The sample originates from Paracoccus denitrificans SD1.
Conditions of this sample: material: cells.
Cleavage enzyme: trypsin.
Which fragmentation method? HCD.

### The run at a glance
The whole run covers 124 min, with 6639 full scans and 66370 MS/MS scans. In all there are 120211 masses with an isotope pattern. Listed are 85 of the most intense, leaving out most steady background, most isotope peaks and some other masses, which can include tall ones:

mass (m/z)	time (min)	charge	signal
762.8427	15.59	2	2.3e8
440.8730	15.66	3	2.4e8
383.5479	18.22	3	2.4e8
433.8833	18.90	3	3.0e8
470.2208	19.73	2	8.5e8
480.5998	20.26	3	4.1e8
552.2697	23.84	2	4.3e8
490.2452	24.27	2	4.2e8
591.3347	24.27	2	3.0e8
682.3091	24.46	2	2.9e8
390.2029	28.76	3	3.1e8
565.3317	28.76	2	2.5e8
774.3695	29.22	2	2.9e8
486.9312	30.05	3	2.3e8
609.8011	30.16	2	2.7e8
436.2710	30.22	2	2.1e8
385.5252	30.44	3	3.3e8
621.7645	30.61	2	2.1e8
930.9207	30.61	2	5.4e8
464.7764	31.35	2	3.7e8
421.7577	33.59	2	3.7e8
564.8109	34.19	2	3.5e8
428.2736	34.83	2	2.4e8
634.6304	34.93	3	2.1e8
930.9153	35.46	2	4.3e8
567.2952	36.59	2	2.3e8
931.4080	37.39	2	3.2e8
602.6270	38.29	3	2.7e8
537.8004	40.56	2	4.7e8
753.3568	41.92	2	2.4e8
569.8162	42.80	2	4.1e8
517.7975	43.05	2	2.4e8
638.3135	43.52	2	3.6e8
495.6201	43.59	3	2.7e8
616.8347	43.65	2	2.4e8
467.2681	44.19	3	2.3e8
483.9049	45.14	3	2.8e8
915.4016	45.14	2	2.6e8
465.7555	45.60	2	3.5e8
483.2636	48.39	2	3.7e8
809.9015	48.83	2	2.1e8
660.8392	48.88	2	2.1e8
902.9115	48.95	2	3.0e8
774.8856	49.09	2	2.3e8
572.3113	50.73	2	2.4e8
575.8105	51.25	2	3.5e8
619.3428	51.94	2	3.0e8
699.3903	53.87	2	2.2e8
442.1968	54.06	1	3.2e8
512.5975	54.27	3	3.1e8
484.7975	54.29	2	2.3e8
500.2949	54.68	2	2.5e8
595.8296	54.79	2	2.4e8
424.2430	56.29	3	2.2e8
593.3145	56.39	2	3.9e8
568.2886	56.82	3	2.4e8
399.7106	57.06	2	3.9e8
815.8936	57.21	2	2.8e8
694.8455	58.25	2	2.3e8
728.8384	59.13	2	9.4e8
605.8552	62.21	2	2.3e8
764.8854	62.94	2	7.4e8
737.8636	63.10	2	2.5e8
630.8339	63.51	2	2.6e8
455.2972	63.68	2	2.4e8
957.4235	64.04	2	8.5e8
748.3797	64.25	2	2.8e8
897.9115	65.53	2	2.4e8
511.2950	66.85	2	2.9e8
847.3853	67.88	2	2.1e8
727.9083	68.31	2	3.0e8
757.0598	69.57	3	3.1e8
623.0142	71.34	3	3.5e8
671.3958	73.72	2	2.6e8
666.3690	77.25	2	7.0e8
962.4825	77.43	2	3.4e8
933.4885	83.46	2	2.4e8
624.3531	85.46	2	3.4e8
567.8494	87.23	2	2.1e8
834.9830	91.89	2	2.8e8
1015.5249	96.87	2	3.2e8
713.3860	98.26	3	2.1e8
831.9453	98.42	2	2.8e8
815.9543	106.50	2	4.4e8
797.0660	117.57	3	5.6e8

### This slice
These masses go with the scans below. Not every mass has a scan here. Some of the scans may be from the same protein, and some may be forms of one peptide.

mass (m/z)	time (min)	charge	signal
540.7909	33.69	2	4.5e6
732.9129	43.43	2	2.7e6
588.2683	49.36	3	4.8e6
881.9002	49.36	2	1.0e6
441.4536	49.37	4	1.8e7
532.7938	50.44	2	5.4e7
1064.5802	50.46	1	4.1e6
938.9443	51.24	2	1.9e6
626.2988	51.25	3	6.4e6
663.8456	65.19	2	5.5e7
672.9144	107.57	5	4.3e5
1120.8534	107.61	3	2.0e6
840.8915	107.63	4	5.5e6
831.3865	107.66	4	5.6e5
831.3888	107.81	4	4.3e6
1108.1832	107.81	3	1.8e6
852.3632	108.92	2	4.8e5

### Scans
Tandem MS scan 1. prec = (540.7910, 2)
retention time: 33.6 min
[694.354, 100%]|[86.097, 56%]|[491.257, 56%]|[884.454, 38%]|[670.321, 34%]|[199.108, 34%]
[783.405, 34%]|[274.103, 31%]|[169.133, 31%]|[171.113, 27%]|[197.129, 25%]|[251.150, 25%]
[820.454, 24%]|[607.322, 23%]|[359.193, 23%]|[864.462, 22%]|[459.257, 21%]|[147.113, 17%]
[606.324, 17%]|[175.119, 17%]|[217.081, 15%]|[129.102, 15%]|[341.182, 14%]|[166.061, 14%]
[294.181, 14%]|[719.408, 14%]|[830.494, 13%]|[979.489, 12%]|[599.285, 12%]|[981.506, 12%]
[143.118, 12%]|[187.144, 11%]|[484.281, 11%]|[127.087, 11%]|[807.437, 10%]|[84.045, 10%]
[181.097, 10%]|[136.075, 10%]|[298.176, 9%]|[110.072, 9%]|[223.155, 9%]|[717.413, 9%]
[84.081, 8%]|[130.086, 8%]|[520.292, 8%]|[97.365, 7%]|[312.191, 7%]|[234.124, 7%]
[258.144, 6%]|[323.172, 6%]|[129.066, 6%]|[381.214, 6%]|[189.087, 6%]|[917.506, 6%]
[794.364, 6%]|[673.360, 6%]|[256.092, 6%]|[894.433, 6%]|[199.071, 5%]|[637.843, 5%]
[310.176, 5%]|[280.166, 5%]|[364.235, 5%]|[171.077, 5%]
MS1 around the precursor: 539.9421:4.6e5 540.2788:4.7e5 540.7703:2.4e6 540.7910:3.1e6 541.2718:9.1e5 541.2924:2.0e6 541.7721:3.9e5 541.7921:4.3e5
Identified fragments:
147.113 y1 +K
310.176 y2 +Y
381.214 y3 +A
599.285 y5 +AM(+15.99)
670.321 y6 +A
783.405 y7 +I
884.454 y8 +T
981.506 y9 +P
491.257 y9 2+
197.129 b2 +VP
298.176 b3 +T
129.102 y1-H2O
130.086 y1-NH3
606.324 y6-CH4SO
719.408 y7-CH4SO
820.454 y8-CH4SO
917.506 y9-CH4SO
459.257 y9-CH4SO 2+
280.166 b3-H2O
169.133 a2
294.181 int. PTI-H2O
312.191 int. PTI
84.081 imm. K-NH3
86.097 imm. L/I
136.075 imm. Y
Possible peptides:
1) VPTIAAM(+15.99)AYK: confident
Source protein: Citrate synthase (Pden_3716, A1B8D9)

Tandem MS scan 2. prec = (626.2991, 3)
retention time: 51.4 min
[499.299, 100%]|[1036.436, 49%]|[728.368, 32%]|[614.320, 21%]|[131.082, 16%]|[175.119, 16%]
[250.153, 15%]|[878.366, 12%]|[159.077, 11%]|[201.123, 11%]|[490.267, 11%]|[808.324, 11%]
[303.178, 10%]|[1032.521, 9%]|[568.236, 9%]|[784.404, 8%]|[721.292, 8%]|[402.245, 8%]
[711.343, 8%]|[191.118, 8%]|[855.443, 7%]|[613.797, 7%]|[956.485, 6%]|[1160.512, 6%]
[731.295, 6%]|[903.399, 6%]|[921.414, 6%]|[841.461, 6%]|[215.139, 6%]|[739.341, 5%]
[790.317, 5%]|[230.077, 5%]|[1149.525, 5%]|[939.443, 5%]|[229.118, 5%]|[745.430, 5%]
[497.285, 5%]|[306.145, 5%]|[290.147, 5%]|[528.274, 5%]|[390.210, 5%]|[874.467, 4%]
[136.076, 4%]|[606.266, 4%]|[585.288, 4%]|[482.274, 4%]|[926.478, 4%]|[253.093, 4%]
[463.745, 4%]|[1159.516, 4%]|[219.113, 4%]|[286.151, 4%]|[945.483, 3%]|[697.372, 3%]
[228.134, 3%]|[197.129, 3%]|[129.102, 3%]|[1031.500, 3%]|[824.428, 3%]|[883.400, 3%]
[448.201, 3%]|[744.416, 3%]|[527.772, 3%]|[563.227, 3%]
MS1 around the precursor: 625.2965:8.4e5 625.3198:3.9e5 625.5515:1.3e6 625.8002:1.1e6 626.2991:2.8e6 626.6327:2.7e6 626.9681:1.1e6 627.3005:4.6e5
Identified fragments:
175.119 y1 +R
303.178 y2 +Q
402.245 y3 +V
499.299 y4 +P
250.153 y4 2+
614.320 y5 +D
728.368 y6 +N
841.461 y7 +I
956.485 y8 +D
159.077 b2 +SA
306.145 b3 +F
606.266 b5 +YH
721.292 b6 +D
808.324 b7 +S
921.414 b8 +I
1036.436 b9 +D
1149.525 b10 +I
286.151 y2-NH3
482.274 y4-NH3
711.343 y6-NH3
824.428 y7-NH3
939.443 y8-NH3
790.317 b7-H2O
903.399 b8-H2O
131.082 a2
191.118 int. AF-CO
197.129 int. PV
201.123 int. SI
219.113 int. AF
228.134 int. IN
229.118 int. ID
230.077 int. ND
253.093 int. HD
448.201 int. FYH
563.227 int. FYHD
136.076 imm. Y
Possible peptides:
1) SAFYHDSIDINDPVQR: confident
Source protein: Citrate synthase (Pden_3716, A1B8D9)

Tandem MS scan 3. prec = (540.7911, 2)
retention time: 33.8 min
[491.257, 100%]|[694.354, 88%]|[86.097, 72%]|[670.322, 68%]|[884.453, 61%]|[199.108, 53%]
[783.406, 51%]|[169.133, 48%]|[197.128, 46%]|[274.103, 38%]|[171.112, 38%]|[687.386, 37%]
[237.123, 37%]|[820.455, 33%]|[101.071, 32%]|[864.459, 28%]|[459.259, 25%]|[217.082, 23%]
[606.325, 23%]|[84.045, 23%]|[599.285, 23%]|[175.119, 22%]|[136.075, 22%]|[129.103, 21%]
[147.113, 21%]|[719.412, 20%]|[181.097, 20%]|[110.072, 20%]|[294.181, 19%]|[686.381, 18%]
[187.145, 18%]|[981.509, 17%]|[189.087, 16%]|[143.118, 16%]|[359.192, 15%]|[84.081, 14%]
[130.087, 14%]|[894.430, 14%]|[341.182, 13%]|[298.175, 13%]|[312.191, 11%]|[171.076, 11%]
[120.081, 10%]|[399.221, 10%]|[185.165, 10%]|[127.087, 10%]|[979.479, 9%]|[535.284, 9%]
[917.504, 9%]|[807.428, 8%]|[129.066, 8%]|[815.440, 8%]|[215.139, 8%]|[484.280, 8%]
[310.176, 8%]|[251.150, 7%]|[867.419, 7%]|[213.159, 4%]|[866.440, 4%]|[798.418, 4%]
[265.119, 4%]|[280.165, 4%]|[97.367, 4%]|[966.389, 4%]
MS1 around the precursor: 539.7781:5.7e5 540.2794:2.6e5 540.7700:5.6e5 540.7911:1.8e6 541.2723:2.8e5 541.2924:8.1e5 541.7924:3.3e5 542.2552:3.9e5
The same precursor as scan 1 and at about the same time. Recurring here: scan 1's y1, y2, y5, y6, y7, y8, y9 and y9 2+.
Identified fragments:
147.113 y1 +K
310.176 y2 +Y
599.285 y5 +AM(+15.99)A
670.322 y6 +A
783.406 y7 +I
884.453 y8 +T
981.509 y9 +P
491.257 y9 2+
197.128 b2 +VP
298.175 b3 +T
129.103 y1-H2O
130.087 y1-NH3
535.284 y5-CH4SO
606.325 y6-CH4SO
719.412 y7-CH4SO
820.455 y8-CH4SO
866.440 y8-H2O
867.419 y8-NH3
917.504 y9-CH4SO
459.259 y9-CH4SO 2+
280.165 b3-H2O
169.133 a2
294.181 int. PTI-H2O
312.191 int. PTI
84.081 imm. K-NH3
86.097 imm. L/I
136.075 imm. Y
Possible peptides:
1) VPTIAAM(+15.99)AYK: confident
Source protein: Citrate synthase (Pden_3716, A1B8D9)

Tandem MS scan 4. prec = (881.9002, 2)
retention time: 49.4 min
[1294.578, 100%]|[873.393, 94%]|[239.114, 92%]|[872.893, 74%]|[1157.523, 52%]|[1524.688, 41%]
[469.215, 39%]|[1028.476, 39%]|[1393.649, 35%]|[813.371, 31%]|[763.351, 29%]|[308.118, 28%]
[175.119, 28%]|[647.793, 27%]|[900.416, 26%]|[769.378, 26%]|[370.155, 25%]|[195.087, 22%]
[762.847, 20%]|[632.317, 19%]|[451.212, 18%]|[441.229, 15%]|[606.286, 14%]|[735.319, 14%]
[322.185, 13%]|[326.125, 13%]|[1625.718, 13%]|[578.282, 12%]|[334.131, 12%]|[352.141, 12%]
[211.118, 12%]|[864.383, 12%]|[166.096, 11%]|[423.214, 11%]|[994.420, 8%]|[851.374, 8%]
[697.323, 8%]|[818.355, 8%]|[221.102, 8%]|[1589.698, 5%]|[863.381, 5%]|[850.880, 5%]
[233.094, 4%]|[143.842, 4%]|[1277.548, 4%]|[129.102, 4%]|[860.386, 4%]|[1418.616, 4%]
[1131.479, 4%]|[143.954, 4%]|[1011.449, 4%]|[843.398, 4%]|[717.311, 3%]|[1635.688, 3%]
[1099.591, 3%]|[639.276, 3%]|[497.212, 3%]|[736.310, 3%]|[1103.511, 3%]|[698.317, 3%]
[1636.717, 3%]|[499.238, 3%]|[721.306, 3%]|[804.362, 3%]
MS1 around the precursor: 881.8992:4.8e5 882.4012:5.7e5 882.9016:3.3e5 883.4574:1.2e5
Identified fragments:
175.119 y1 +R
322.185 y2 +F
632.317 y4 +YF
769.378 y5 +H
900.416 y6 +M
1028.476 y7 +Q
1157.523 y8 +E
1294.578 y9 +H
647.793 y9 2+
1393.649 y10 +V
697.323 y10 2+
1524.688 y11 +M
762.847 y11 2+
1625.718 y12 +T
813.371 y12 2+
239.114 b2 +HT
370.155 b3 +M
606.286 b5 +VH
735.319 b6 +E
863.381 b7 +Q
994.420 b8 +M
1131.479 b9 +H
721.306 b11 2+ +YF
1011.449 y7-NH3
1277.548 y9-NH3
804.362 y12-H2O 2+
221.102 b2-H2O
352.141 b3-H2O
451.212 b4-H2O
717.311 b6-H2O
211.118 a2
578.282 a5
872.893 precursor-H2O 2+
873.393 precursor-NH3 2+
233.094 int. TM
763.351 y11 2+ 13C
Possible peptides:
1) HTMVHEQMHYFFR: confident
Source protein: Citrate synthase (Pden_3716, A1B8D9)

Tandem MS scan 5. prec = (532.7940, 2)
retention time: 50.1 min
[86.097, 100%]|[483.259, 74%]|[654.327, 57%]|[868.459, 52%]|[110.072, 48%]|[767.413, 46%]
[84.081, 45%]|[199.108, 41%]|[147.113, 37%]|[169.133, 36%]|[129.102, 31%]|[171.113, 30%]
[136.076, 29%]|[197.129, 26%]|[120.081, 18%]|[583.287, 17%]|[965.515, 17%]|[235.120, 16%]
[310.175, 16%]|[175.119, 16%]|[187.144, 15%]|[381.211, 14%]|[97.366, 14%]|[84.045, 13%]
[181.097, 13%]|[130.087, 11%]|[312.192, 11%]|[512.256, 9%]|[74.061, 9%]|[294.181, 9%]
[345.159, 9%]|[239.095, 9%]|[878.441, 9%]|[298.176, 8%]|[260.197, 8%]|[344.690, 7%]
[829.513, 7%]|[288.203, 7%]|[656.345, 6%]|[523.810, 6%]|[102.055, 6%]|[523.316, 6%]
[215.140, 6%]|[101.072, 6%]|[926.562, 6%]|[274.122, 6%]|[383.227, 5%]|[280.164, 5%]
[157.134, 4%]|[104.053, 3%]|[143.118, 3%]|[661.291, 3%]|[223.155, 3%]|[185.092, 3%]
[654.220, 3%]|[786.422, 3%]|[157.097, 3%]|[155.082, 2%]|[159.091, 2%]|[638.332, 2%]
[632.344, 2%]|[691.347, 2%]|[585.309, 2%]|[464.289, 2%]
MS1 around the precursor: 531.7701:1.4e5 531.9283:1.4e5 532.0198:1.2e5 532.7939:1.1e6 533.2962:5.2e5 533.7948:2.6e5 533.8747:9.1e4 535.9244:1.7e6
Compared with scan 1, the neutral mass is about 15.99 Da lighter. The peaks in common include scan 1's b2, b3, y1, y2 and y3. Moved by the same mass: that scan's y5 to 583.287, y6 to 654.327, y7 to 767.413, y8 to 868.459, y9 to 965.515.
Identified fragments:
147.113 y1 +K
310.175 y2 +Y
381.211 y3 +A
512.256 y4 +M
583.287 y5 +A
654.327 y6 +A
767.413 y7 +I
868.459 y8 +T
965.515 y9 +P
483.259 y9 2+
197.129 b2 +VP
298.176 b3 +T
129.102 y1-H2O
130.087 y1-NH3
280.164 b3-H2O
464.289 b5-H2O
169.133 a2
171.113 int. PT-CO
181.097 int. PT-H2O
187.144 int. TI-CO
199.108 int. PT
215.140 int. TI
274.122 int. AAM
294.181 int. PTI-H2O
312.192 int. PTI
345.159 int. AAMA
383.227 int. PTIA
585.309 int. PTIAAM
74.061 imm. T
84.081 imm. K-NH3
86.097 imm. L/I
104.053 imm. M
136.076 imm. Y
Possible peptides:
1) VPTIAAMAYK: confident
Source protein: Citrate synthase (Pden_3716, A1B8D9)

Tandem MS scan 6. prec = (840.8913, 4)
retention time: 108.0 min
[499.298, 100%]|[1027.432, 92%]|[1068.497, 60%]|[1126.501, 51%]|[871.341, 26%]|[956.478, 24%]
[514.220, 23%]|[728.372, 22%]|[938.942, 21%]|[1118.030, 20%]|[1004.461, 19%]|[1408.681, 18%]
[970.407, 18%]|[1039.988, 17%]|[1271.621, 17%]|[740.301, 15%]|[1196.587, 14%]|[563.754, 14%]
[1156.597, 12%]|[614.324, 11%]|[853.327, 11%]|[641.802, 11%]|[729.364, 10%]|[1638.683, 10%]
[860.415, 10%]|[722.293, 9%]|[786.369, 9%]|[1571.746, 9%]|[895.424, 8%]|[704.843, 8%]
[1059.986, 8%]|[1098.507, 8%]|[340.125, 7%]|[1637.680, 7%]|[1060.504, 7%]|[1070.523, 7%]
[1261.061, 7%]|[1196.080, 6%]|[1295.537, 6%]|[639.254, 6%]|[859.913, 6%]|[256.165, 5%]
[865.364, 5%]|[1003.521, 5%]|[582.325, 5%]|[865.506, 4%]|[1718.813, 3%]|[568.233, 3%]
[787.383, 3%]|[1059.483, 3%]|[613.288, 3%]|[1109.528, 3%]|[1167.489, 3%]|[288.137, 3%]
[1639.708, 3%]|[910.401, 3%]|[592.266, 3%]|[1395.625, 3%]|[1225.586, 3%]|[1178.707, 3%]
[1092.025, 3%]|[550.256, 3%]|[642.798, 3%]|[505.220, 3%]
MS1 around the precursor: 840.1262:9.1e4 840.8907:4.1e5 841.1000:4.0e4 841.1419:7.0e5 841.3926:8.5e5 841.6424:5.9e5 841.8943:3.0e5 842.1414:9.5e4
Relative to scan 2, this peptide measures about 1483.66 Da heavier. Shared peaks include that scan's y4, y5, y6 and y8.
Identified fragments:
499.298 y4
614.324 y5 +D
728.372 y6 +N
956.478 y8 +DI
1156.597 y10 +SI
1271.621 y11 +D
1408.681 y12 +H
704.843 y12 2+
1571.746 y13 +Y
1718.813 y14 +F
859.913 y14 2+
938.942 y16 2+ +SA
1004.461 y17 2+ +M
1039.988 y18 2+ +A
1068.497 y19 2+ +G
1118.030 y20 2+ +V
1196.080 y22 2+ +GV
340.125 b3 +DSH
639.254 b6 +PMA
740.301 b7 +T
871.341 b8 +M
970.407 b9 +V
1027.432 b10 +G
514.220 b10 2+
1126.501 b11 +V
563.754 b11 2+
613.288 b12 2+ +V
641.802 b13 2+ +G
1059.483 y19-H2O 2+
1059.986 y19-NH3 2+
1109.528 y20-NH3 2+
722.293 b7-H2O
853.327 b8-H2O
505.220 b10-H2O 2+
1098.507 a11
256.165 int. VGV
288.137 int. MVG
860.415 y14 2+ 13C
1196.587 y22 2+ 13C
Possible peptides:
1) DSHPMATMVGVVGAMSAFYHDSIDINDPVQR: confident
Source protein: Citrate synthase (Pden_3716, A1B8D9)

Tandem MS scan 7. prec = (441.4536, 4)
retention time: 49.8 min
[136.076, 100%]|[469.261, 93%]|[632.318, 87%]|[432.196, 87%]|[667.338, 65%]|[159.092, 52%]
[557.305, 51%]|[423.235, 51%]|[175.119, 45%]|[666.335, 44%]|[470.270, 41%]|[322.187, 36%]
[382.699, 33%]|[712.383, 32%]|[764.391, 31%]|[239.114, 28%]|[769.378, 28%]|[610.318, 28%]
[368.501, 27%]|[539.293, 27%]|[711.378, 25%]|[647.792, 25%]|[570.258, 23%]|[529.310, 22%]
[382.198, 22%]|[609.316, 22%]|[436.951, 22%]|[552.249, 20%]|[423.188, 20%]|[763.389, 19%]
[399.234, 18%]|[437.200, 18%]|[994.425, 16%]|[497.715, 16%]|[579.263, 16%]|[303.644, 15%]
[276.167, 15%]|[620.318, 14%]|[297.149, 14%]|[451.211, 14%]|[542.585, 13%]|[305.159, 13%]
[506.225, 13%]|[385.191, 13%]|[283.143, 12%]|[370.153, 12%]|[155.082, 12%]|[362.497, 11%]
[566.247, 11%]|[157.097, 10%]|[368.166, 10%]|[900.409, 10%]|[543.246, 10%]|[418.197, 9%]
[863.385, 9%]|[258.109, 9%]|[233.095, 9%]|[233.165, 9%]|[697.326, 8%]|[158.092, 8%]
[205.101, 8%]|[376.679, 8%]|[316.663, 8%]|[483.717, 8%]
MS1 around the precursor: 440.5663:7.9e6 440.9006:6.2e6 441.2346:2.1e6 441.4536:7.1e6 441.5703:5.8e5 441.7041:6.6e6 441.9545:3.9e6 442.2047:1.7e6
The same neutral mass as scan 4, at another charge and at about the same time. Shared peaks include that scan's b8, y1, y2, y4, y5, y6, y9 2+ and y10 2+.
Identified fragments:
175.119 y1 +R
322.187 y2 +F
469.261 y3 +F
632.318 y4 +Y
316.663 y4 2+
769.378 y5 +H
385.191 y5 2+
900.409 y6 +M
579.263 y8 2+ +EQ
647.792 y9 2+ +H
697.326 y10 2+ +V
542.585 y12 3+ +TM
239.114 b2 +HT
370.153 b3 +M
303.644 b5 2+ +VH
368.166 b6 2+ +E
863.385 b7 +Q
432.196 b7 2+
994.425 b8 +M
497.715 b8 2+
566.247 b9 2+ +H
158.092 y1-NH3
305.159 y2-NH3
376.679 y5-NH3 2+
506.225 y7-NH3 2+
570.258 y8-H2O 2+
451.211 b4-H2O
423.188 b7-H2O 2+
436.951 precursor-H2O 4+
437.200 precursor-NH3 4+
205.101 int. TM-CO
233.095 int. TM
258.109 int. EQ
136.076 imm. Y
Possible peptides:
1) HTMVHEQMHYFFR: confident
Source protein: Citrate synthase (Pden_3716, A1B8D9)

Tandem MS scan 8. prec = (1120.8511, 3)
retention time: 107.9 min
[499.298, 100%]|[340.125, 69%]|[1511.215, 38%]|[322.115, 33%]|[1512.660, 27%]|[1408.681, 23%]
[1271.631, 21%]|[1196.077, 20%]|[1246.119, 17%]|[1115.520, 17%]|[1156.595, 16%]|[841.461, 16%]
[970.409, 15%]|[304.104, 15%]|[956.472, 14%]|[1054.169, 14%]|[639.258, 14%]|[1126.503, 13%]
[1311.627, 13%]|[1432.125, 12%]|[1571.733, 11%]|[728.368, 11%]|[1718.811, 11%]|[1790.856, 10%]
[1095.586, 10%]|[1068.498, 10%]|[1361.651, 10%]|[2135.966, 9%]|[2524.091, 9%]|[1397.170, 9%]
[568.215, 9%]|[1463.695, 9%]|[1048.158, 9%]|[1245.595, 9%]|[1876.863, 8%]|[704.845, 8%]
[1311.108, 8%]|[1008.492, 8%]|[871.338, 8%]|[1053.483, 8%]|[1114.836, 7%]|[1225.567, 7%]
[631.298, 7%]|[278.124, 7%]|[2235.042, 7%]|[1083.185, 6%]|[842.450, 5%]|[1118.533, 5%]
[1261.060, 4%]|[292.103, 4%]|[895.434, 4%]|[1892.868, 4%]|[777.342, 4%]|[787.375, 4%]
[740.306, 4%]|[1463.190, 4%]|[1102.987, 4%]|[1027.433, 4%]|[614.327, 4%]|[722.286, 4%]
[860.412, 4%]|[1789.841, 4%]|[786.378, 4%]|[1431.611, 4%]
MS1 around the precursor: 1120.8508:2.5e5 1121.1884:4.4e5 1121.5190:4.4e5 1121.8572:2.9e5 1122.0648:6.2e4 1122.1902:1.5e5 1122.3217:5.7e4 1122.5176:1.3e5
The same neutral mass as scan 6, in a different charge state and at about the same time. The peaks in common include scan 6's y10, y11, y12, y12 2+, y13, y14, y19 2+ and y22 2+.
Identified fragments:
499.298 y4
614.327 y5 +D
728.368 y6 +N
841.461 y7 +I
956.472 y8 +D
1156.595 y10 +SI
1271.631 y11 +D
1408.681 y12 +H
704.845 y12 2+
1571.733 y13 +Y
786.378 y13 2+
1718.811 y14 +F
895.434 y15 2+ +A
1876.863 y16 +S
2135.966 y19 +GAM
1068.498 y19 2+
2235.042 y20 +V
1196.077 y22 2+ +GV
1245.595 y23 2+ +V
1311.108 y24 2+ +M
1361.651 y25 2+ +T
1397.170 y26 2+ +A
1511.215 y28 2+ +PM
340.125 b3 +DSH
568.215 b5 +PM
639.258 b6 +A
740.306 b7 +T
871.338 b8 +M
970.409 b9 +V
1027.433 b10 +G
1126.503 b11 +V
1225.567 b12 +V
1789.841 b18
1102.987 b21 2+ +YHD
1431.611 b27 2+
322.115 b3-H2O
722.286 b7-H2O
777.342 b16-H2O 2+
1114.836 precursor-H2O 3+
631.298 int. PMATMV
Possible peptides:
1) DSHPMATMVGVVGAMSAFYHDSIDINDPVQR: confident
Source protein: Citrate synthase (Pden_3716, A1B8D9)

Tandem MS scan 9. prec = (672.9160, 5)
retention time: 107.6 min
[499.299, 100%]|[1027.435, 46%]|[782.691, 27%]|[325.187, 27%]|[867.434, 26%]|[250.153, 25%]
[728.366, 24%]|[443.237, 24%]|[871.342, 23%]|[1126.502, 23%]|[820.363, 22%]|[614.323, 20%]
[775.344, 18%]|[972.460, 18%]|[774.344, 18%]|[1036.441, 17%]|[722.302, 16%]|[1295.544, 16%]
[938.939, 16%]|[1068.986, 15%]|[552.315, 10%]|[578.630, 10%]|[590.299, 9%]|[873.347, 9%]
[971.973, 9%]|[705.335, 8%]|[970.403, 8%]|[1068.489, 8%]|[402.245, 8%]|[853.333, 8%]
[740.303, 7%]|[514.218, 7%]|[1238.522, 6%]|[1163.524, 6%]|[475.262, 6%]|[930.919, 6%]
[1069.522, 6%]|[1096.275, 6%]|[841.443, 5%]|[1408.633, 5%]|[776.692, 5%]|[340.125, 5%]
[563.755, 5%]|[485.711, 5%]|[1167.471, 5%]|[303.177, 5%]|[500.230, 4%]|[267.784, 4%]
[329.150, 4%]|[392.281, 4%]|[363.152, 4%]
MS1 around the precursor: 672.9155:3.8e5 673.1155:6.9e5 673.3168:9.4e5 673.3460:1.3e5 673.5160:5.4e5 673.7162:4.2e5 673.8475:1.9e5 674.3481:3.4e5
Same neutral mass as scan 6, in a different charge state and at about the same time. Recurring here: that scan's b10 2+, b11, b11 2+, y4, y5, y6, y16 2+ and y19 2+.
Identified fragments:
303.177 y2 +QR
402.245 y3 +V
499.299 y4 +P
250.153 y4 2+
614.323 y5 +D
728.366 y6 +N
841.443 y7 +I
938.939 y16 2+
1068.489 y19 2+ +GAM
340.125 b3 +DSH
740.303 b7
871.342 b8 +M
970.403 b9 +V
485.711 b9 2+
1027.435 b10 +G
514.218 b10 2+
1126.502 b11 +V
563.755 b11 2+
722.302 b7-H2O
853.333 b8-H2O
1068.986 y19 2+ 13C
Possible peptides:
1) DSHPMATMVGVVGAMSAFYHDSIDINDPVQR: fairly confident
Source protein: Citrate synthase (Pden_3716, A1B8D9)
Probable co-eluting peptide: INPLNPVDLVIDHSVMIDDFGNPR (4+, m/z 673.35): b3 325.187, y4 443.237, b5 552.315, y6 705.335

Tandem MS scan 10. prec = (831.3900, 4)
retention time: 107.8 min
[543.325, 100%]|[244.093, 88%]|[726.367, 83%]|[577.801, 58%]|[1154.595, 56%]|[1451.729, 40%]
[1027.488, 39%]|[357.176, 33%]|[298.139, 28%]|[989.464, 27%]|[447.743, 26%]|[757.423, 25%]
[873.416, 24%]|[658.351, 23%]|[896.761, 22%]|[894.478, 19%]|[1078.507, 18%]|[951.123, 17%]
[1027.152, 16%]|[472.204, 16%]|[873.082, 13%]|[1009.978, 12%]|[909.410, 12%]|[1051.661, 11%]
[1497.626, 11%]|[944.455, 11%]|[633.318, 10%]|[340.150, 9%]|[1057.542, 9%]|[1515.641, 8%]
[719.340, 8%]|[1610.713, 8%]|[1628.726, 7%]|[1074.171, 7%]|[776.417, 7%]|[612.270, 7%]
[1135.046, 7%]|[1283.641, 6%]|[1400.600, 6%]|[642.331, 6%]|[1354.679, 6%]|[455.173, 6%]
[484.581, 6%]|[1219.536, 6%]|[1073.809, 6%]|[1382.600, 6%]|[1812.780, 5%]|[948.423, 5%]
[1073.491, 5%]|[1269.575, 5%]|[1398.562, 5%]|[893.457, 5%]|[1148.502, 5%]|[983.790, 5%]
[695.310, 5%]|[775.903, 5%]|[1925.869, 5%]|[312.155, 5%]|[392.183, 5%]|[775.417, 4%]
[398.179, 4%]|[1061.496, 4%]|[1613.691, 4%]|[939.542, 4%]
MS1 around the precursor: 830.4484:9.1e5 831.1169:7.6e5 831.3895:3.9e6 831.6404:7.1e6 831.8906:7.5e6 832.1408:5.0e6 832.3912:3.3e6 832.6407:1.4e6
Identified fragments:
543.325 y5
658.351 y6 +D
757.423 y7 +V
894.478 y8 +H
447.743 y8 2+
1057.542 y9 +Y
1154.595 y10 +P
577.801 y10 2+
1283.641 y11 +E
1354.679 y12 +A
1451.729 y13 +P
726.367 y13 2+
484.581 y13 3+
775.903 y14 2+ +V
944.455 y17 2+ +CFS
1009.978 y18 2+ +M
1078.507 y19 2+ +H
719.340 y19 3+
1135.046 y20 2+ +L
873.082 y23 3+ +SNF
896.761 y24 3+ +A
951.123 y25 3+ +Y
989.464 y26 3+ +D
1027.152 y27 3+ +L
244.093 b2 +NE
357.176 b3 +L
472.204 b4 +D
633.318 y11-H2O 2+
340.150 b3-NH3
455.173 b4-NH3
298.139 int. PAE
312.155 int. VDP
392.183 int. LDY
398.179 int. PYH
695.310 int. PAEPYH
873.416 y23 3+ 13C
1027.488 y27 3+ 13C
Possible peptides:
1) NELDYASNFLHMCFSVPAEPYHVDPALSR: fairly confident
Source protein: Citrate synthase (Pden_3716, A1B8D9)

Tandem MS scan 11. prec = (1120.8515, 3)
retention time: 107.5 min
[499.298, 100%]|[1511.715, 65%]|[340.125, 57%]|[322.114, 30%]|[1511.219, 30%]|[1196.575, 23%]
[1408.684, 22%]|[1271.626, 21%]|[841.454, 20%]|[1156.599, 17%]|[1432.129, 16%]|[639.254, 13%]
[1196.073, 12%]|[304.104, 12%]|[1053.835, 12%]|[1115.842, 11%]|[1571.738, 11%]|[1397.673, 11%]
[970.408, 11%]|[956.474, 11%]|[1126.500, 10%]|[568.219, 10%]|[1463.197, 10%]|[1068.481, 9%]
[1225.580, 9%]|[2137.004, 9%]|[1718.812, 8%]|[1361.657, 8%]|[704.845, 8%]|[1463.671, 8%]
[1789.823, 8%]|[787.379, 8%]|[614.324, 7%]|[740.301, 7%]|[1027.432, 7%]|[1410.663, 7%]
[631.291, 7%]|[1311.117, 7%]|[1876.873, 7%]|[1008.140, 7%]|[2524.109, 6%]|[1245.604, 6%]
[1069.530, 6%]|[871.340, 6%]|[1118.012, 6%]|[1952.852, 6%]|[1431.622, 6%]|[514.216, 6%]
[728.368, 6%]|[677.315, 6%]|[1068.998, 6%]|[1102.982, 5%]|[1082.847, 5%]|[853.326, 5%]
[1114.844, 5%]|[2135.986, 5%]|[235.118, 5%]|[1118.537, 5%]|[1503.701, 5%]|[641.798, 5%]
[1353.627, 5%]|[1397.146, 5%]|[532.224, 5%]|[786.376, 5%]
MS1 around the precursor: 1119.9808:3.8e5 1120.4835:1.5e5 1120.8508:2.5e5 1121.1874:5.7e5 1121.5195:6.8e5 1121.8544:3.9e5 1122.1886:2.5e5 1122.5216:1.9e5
Same precursor as scan 8 and at about the same time. Shared peaks include scan 8's y19, y19 2+, y22 2+, y23 2+, y24 2+, y25 2+, y26 2+ and y28 2+.
Identified fragments:
499.298 y4
614.324 y5 +D
728.368 y6 +N
841.454 y7 +I
956.474 y8 +D
1156.599 y10 +SI
1271.626 y11 +D
1408.684 y12 +H
704.845 y12 2+
1571.738 y13 +Y
786.376 y13 2+
1718.812 y14 +F
1876.873 y16 +SA
2135.986 y19 +GAM
1068.481 y19 2+
1118.012 y20 2+ +V
1196.073 y22 2+ +GV
1245.604 y23 2+ +V
1311.117 y24 2+ +M
1361.657 y25 2+ +T
1397.146 y26 2+ +A
1511.219 y28 2+ +PM
340.125 b3 +DSH
568.219 b5 +PM
639.254 b6 +A
740.301 b7 +T
871.340 b8 +M
970.408 b9 +V
1027.432 b10 +G
514.216 b10 2+
1126.500 b11 +V
1225.580 b12 +V
641.798 b13 2+ +G
1353.627 b14 +A
677.315 b14 2+
1789.823 b18
1952.852 b19 +Y
1102.982 b21 2+ +HD
1431.622 b27 2+
322.114 b3-H2O
853.326 b8-H2O
1114.844 precursor-H2O 3+
235.118 int. HP
532.224 int. PMATM
631.291 int. PMATMV
1196.575 y22 2+ 13C
1432.129 b27 2+ 13C
1511.715 y28 2+ 13C
2137.004 y19 13C
Possible peptides:
1) DSHPMATMVGVVGAMSAFYHDSIDINDPVQR: confident
Source protein: Citrate synthase (Pden_3716, A1B8D9)

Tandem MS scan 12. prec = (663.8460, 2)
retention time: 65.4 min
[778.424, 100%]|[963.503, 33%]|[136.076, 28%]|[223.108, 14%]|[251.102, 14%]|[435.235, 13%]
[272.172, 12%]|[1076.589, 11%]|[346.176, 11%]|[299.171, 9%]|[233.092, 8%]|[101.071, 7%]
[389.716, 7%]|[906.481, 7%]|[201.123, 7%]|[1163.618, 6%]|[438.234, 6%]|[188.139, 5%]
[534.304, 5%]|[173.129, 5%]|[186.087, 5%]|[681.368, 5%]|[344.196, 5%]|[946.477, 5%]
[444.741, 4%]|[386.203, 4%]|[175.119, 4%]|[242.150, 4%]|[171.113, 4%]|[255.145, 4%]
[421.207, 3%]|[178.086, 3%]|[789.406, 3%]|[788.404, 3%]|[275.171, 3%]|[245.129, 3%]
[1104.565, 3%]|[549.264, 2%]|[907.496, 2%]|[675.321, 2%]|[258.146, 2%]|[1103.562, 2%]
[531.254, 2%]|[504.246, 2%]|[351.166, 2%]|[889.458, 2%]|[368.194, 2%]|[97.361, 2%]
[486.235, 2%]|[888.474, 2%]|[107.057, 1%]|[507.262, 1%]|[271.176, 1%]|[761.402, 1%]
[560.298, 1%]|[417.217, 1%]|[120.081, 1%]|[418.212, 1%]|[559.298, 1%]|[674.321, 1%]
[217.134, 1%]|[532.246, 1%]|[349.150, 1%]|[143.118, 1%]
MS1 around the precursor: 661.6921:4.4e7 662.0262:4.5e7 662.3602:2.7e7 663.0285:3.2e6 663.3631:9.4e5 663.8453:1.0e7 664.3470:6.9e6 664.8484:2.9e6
Identified fragments:
175.119 y1 +R
272.172 y2 +P
435.235 y3 +Y
534.304 y4 +V
681.368 y5 +F
778.424 y6 +P
389.716 y6 2+
906.481 y7 +Q
963.503 y8 +G
1076.589 y9 +L
1163.618 y10 +S
251.102 b2 +YS
421.207 b4 +LG
549.264 b5 +Q
255.145 y2-NH3
418.212 y3-NH3
761.402 y6-NH3
889.458 y7-NH3
946.477 y8-NH3
233.092 b2-H2O
346.176 b3-H2O
531.254 b5-H2O
223.108 a2
143.118 int. LG-CO
171.113 int. LG
173.129 int. SL-CO
186.087 int. GQ
201.123 int. SL
217.134 int. PF-CO
245.129 int. PF
258.146 int. SLG
299.171 int. LGQ
344.196 int. PFV
386.203 int. SLGQ
507.262 int. PFVY
101.071 imm. Q
120.081 imm. F
136.076 imm. Y
Possible peptides:
1) YSLGQPFVYPR: leaning
2) YSIGQPFVYPR: doubtful
Source protein: Citrate synthase (Pden_3716, A1B8D9)

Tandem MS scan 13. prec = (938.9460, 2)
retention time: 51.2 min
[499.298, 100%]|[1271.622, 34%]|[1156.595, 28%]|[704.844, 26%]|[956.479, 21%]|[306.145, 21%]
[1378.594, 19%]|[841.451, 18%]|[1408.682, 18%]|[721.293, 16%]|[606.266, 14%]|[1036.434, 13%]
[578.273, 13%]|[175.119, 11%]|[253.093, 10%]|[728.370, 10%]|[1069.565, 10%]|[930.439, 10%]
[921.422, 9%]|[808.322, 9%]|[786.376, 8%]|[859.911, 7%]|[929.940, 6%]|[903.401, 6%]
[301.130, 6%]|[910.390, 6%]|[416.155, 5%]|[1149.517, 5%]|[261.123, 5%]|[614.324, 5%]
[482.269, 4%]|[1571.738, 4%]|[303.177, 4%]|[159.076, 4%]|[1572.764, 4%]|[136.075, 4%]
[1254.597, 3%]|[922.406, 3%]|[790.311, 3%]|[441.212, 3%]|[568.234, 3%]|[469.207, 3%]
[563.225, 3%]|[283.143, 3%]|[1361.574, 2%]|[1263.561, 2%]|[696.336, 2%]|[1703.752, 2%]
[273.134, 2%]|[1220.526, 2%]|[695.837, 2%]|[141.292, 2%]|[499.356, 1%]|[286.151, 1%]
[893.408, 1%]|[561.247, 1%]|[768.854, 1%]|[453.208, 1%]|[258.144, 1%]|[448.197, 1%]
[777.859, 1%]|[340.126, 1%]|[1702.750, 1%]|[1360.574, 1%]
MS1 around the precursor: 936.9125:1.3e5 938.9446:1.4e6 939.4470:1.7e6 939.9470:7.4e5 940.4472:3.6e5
Same neutral mass as scan 2, at another charge and at about the same time. The peaks in common include that scan's b10, y1, y2, y4, y5, y6, y7 and y8.
Identified fragments:
175.119 y1 +R
303.177 y2 +Q
499.298 y4 +PV
614.324 y5 +D
728.370 y6 +N
841.451 y7 +I
956.479 y8 +D
1069.565 y9 +I
1156.595 y10 +S
1271.622 y11 +D
1408.682 y12 +H
704.844 y12 2+
1571.738 y13 +Y
786.376 y13 2+
859.911 y14 2+ +F
159.076 b2 +SA
306.145 b3 +F
469.207 b4 +Y
606.266 b5 +H
721.293 b6 +D
808.322 b7 +S
1036.434 b9 +ID
1149.517 b10 +I
1263.561 b11 +N
1378.594 b12 +D
286.151 y2-NH3
482.269 y4-NH3
1254.597 y11-NH3
695.837 y12-H2O 2+
696.336 y12-NH3 2+
777.859 y13-NH3 2+
790.311 b7-H2O
903.401 b8-H2O
1360.574 b12-H2O
1361.574 b12-NH3
441.212 a4
578.273 a5
929.940 precursor-H2O 2+
930.439 precursor-NH3 2+
253.093 int. HD
273.134 int. YH-CO
301.130 int. YH
340.126 int. HDS
416.155 int. YHD
448.197 int. FYH
453.208 int. HDSI
563.225 int. FYHD
136.075 imm. Y
Possible peptides:
1) SAFYHDSIDINDPVQR: confident
Source protein: Citrate synthase (Pden_3716, A1B8D9)

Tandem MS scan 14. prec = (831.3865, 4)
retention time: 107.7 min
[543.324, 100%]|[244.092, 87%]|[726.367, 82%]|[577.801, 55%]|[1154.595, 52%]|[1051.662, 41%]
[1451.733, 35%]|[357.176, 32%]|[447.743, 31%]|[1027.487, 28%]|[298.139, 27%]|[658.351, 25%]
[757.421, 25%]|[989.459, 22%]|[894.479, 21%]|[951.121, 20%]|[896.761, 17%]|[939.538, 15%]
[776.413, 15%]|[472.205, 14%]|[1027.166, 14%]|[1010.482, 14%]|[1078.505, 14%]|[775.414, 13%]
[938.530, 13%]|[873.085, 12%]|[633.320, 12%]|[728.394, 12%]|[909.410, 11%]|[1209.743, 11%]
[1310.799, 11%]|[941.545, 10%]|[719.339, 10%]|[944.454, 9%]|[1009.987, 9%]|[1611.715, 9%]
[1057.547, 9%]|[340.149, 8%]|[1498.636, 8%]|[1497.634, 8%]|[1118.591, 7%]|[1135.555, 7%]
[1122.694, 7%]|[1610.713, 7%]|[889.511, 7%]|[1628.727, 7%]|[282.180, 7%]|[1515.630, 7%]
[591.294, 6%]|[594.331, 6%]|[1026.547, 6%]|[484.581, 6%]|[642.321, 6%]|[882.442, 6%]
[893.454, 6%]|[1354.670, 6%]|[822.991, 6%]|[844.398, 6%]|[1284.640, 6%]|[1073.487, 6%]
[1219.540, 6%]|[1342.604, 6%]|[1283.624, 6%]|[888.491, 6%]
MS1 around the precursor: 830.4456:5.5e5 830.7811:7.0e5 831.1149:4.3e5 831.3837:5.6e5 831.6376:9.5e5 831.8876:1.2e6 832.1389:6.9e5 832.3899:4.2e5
Same precursor as scan 10 and at about the same time. Recurring here: that scan's y13 3+, y17 2+, y19 2+, y19 3+, y23 3+, y24 3+, y25 3+ and y26 3+.
Identified fragments:
543.324 y5
658.351 y6 +D
757.421 y7 +V
894.479 y8 +H
447.743 y8 2+
1057.547 y9 +Y
1154.595 y10 +P
577.801 y10 2+
642.321 y11 2+ +E
1354.670 y12 +A
1451.733 y13 +P
726.367 y13 2+
484.581 y13 3+
944.454 y17 2+
1078.505 y19 2+ +HM
719.339 y19 3+
873.085 y23 3+
896.761 y24 3+ +A
951.121 y25 3+ +Y
989.459 y26 3+ +D
244.092 b2 +NE
357.176 b3 +L
472.205 b4 +D
633.320 y11-H2O 2+
340.149 b3-NH3
282.180 int. PAL
298.139 int. PAE
Possible peptides:
1) NELDYASNFLHMCFSVPAEPYHVDPALSR: fairly confident
Source protein: Citrate synthase (Pden_3716, A1B8D9)

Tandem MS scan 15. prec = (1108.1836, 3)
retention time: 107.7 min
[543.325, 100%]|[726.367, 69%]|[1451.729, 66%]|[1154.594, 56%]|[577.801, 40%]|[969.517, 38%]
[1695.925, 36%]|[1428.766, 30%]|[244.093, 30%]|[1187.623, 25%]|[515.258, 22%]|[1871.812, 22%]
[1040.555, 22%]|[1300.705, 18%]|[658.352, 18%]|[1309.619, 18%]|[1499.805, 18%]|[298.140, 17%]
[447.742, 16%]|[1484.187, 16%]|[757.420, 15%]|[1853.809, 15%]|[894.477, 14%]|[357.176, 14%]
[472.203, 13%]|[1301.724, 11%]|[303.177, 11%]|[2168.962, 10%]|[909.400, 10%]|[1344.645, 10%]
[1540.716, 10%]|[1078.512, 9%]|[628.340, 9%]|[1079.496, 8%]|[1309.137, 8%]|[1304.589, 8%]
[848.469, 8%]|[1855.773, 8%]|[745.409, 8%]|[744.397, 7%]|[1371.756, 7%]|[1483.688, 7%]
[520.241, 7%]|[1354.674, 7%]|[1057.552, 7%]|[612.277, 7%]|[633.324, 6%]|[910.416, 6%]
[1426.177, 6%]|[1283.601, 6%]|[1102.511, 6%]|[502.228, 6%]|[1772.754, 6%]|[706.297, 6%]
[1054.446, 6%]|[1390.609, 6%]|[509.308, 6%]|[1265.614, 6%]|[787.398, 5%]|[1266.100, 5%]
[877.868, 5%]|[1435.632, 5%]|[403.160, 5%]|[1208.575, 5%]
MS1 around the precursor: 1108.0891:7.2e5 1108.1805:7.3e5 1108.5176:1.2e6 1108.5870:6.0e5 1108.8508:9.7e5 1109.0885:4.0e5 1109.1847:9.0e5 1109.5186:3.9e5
The same neutral mass as scan 10, at another charge and at about the same time. Recurring here: scan 10's y8 2+, y9, y10, y10 2+, y12, y13, y13 2+ and y19 2+.
Identified fragments:
543.325 y5
658.352 y6 +D
757.420 y7 +V
894.477 y8 +H
447.742 y8 2+
1057.552 y9 +Y
1154.594 y10 +P
577.801 y10 2+
1354.674 y12 +AE
1451.729 y13 +P
726.367 y13 2+
1078.512 y19 2+
1208.575 y21 2+ +FL
1265.614 y22 2+ +N
1344.645 y24 2+ +AS
1426.177 y25 2+ +Y
1483.688 y26 2+ +D
244.093 b2 +NE
357.176 b3 +L
472.203 b4 +D
706.297 b6 +YA
1054.446 b9 +SNF
1304.589 b11 +LH
1435.632 b12 +M
1772.754 b15 +CFS
1871.812 b16 +V
2168.962 b19 +PAE
1390.609 b24 2+
633.324 y11-H2O 2+
877.868 b15-H2O 2+
1853.809 b16-H2O
1102.511 precursor-NH3 3+
298.140 int. PAE
612.277 int. PYHVD
1484.187 y26 2+ 13C
Possible peptides:
1) NELDYASNFLHMCFSVPAEPYHVDPALSR: fairly confident
Source protein: Citrate synthase (Pden_3716, A1B8D9)
Probable co-eluting peptide: FGVSEPVAGALFAPMLLPDGAR (2+, m/z 1108.09): y3 303.177, y5 515.258, b5 520.241, y6 628.340, b8 787.398, y9 969.517, y10 1040.555, y11 1187.623, y12 1300.705, y14 1428.766, y15 1499.805, y17 1695.925

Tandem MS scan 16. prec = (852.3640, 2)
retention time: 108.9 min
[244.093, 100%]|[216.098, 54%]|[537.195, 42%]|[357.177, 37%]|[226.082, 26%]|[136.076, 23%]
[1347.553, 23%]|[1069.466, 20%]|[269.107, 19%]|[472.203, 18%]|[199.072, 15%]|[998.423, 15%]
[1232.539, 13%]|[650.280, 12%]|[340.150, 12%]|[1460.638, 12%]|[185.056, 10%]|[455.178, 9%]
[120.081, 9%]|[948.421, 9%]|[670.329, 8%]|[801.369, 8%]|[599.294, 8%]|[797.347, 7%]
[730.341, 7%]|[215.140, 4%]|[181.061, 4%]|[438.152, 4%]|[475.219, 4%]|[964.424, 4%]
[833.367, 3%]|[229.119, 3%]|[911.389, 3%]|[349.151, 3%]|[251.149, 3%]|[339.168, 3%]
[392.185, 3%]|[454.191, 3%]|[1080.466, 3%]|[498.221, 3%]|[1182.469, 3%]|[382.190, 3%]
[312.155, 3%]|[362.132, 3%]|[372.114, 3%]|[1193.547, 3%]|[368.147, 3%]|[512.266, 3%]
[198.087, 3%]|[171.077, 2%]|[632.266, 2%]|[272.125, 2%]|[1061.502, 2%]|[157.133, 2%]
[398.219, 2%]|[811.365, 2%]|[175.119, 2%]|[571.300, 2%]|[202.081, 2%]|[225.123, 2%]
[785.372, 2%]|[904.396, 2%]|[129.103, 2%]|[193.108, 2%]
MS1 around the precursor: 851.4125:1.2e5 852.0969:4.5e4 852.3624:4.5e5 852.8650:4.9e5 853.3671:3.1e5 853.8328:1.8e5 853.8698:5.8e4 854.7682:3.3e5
Compared with scan 14, this peptide measures about 1618.80 Da lighter. Recurring here: that scan's b2, b3 and b4.
Identified fragments:
537.195 y4
650.280 y5 +L
797.347 y6 +F
911.389 y7 +N
998.423 y8 +S
1069.466 y9 +A
1347.553 y11 +DY
1460.638 y12 +L
244.093 b2 +NE
357.177 b3 +L
472.203 b4 +D
226.082 b2-H2O
339.168 b3-H2O
340.150 b3-NH3
454.191 b4-H2O
455.178 b4-NH3
216.098 a2
202.081 int. SN
229.119 int. LD
251.149 int. LH
269.107 int. HM
349.151 int. SNF
372.114 int. HMC
382.190 int. LHM
392.185 int. LDY
398.219 int. FLH
120.081 imm. F
136.076 imm. Y
Possible peptides:
1) NELDYASNFLHMCF: fairly confident
Source protein: Citrate synthase (Pden_3716, A1B8D9)

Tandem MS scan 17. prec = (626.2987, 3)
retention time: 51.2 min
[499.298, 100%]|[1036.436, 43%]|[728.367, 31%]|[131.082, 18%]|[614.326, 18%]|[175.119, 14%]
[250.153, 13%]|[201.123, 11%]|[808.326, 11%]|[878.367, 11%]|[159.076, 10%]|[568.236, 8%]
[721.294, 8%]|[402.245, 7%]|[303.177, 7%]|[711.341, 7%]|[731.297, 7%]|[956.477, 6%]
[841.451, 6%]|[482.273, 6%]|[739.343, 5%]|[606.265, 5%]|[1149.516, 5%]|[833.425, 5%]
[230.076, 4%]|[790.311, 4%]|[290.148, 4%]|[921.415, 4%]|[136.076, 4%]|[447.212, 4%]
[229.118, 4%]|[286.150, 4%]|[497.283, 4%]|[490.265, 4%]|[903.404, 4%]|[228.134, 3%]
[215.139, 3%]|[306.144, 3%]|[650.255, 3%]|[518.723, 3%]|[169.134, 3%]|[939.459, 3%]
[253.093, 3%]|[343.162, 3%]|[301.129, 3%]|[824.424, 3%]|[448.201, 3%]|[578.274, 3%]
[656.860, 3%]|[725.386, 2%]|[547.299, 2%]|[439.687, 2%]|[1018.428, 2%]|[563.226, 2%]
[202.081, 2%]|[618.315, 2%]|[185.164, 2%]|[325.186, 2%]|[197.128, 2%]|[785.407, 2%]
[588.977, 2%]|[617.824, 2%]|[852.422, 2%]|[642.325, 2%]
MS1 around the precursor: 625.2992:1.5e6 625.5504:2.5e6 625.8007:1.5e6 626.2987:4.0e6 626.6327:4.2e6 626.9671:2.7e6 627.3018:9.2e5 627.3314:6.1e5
The same precursor as scan 2 and at about the same time. Recurring here: that scan's y2, y3, y4, y4 2+, y5, y6, y7 and y8.
Identified fragments:
175.119 y1 +R
303.177 y2 +Q
402.245 y3 +V
499.298 y4 +P
250.153 y4 2+
614.326 y5 +D
728.367 y6 +N
841.451 y7 +I
956.477 y8 +D
159.076 b2 +SA
306.144 b3 +F
606.265 b5 +YH
721.294 b6 +D
808.326 b7 +S
921.415 b8 +I
1036.436 b9 +D
518.723 b9 2+
1149.516 b10 +I
286.150 y2-NH3
482.273 y4-NH3
711.341 y6-NH3
824.424 y7-NH3
939.459 y8-NH3
790.311 b7-H2O
903.404 b8-H2O
1018.428 b9-H2O
131.082 a2
578.274 a5
169.134 int. PV-CO
197.128 int. PV
201.123 int. SI
202.081 int. ND-CO
228.134 int. IN
229.118 int. ID
230.076 int. ND
253.093 int. HD
301.129 int. YH
325.186 int. PVQ
343.162 int. DIN
448.201 int. FYH
563.226 int. FYHD
136.076 imm. Y
Possible peptides:
1) SAFYHDSIDINDPVQR: confident
Source protein: Citrate synthase (Pden_3716, A1B8D9)

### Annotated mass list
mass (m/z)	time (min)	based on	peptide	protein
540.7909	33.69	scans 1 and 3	VPTIAAM(+15.99)AYK	Citrate synthase (A1B8D9)
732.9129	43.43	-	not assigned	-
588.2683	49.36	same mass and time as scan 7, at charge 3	HTMVHEQMHYFFR	Citrate synthase (A1B8D9)
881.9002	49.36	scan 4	HTMVHEQMHYFFR	Citrate synthase (A1B8D9)
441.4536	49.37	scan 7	HTMVHEQMHYFFR	Citrate synthase (A1B8D9)
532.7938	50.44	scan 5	VPTIAAMAYK	Citrate synthase (A1B8D9)
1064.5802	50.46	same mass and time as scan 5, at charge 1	VPTIAAMAYK	Citrate synthase (A1B8D9)
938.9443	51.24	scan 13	SAFYHDSIDINDPVQR	Citrate synthase (A1B8D9)
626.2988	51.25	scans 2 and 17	SAFYHDSIDINDPVQR	Citrate synthase (A1B8D9)
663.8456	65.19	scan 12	YSLGQPFVYPR (I or L uncertain)	Citrate synthase (A1B8D9)
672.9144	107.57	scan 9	DSHPMATMVGVVGAMSAFYHDSIDINDPVQR	Citrate synthase (A1B8D9)
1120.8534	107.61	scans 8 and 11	DSHPMATMVGVVGAMSAFYHDSIDINDPVQR	Citrate synthase (A1B8D9)
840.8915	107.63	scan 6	DSHPMATMVGVVGAMSAFYHDSIDINDPVQR	Citrate synthase (A1B8D9)
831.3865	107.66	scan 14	NELDYASNFLHMCFSVPAEPYHVDPALSR	Citrate synthase (A1B8D9)
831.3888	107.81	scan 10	NELDYASNFLHMCFSVPAEPYHVDPALSR	Citrate synthase (A1B8D9)
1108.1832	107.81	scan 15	NELDYASNFLHMCFSVPAEPYHVDPALSR	Citrate synthase (A1B8D9)
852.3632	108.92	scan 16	NELDYASNFLHMCF	Citrate synthase (A1B8D9)

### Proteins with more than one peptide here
- Scans 1, 2, 3, 4, 5, 6, 7, 8, 9, 10, 11, 12, 13, 14, 15, 16 and 17: 7 peptides of Citrate synthase (Pden_3716, A1B8D9). These scans cover residues 112-124, 129-159 and 170-219 of its 430 residues.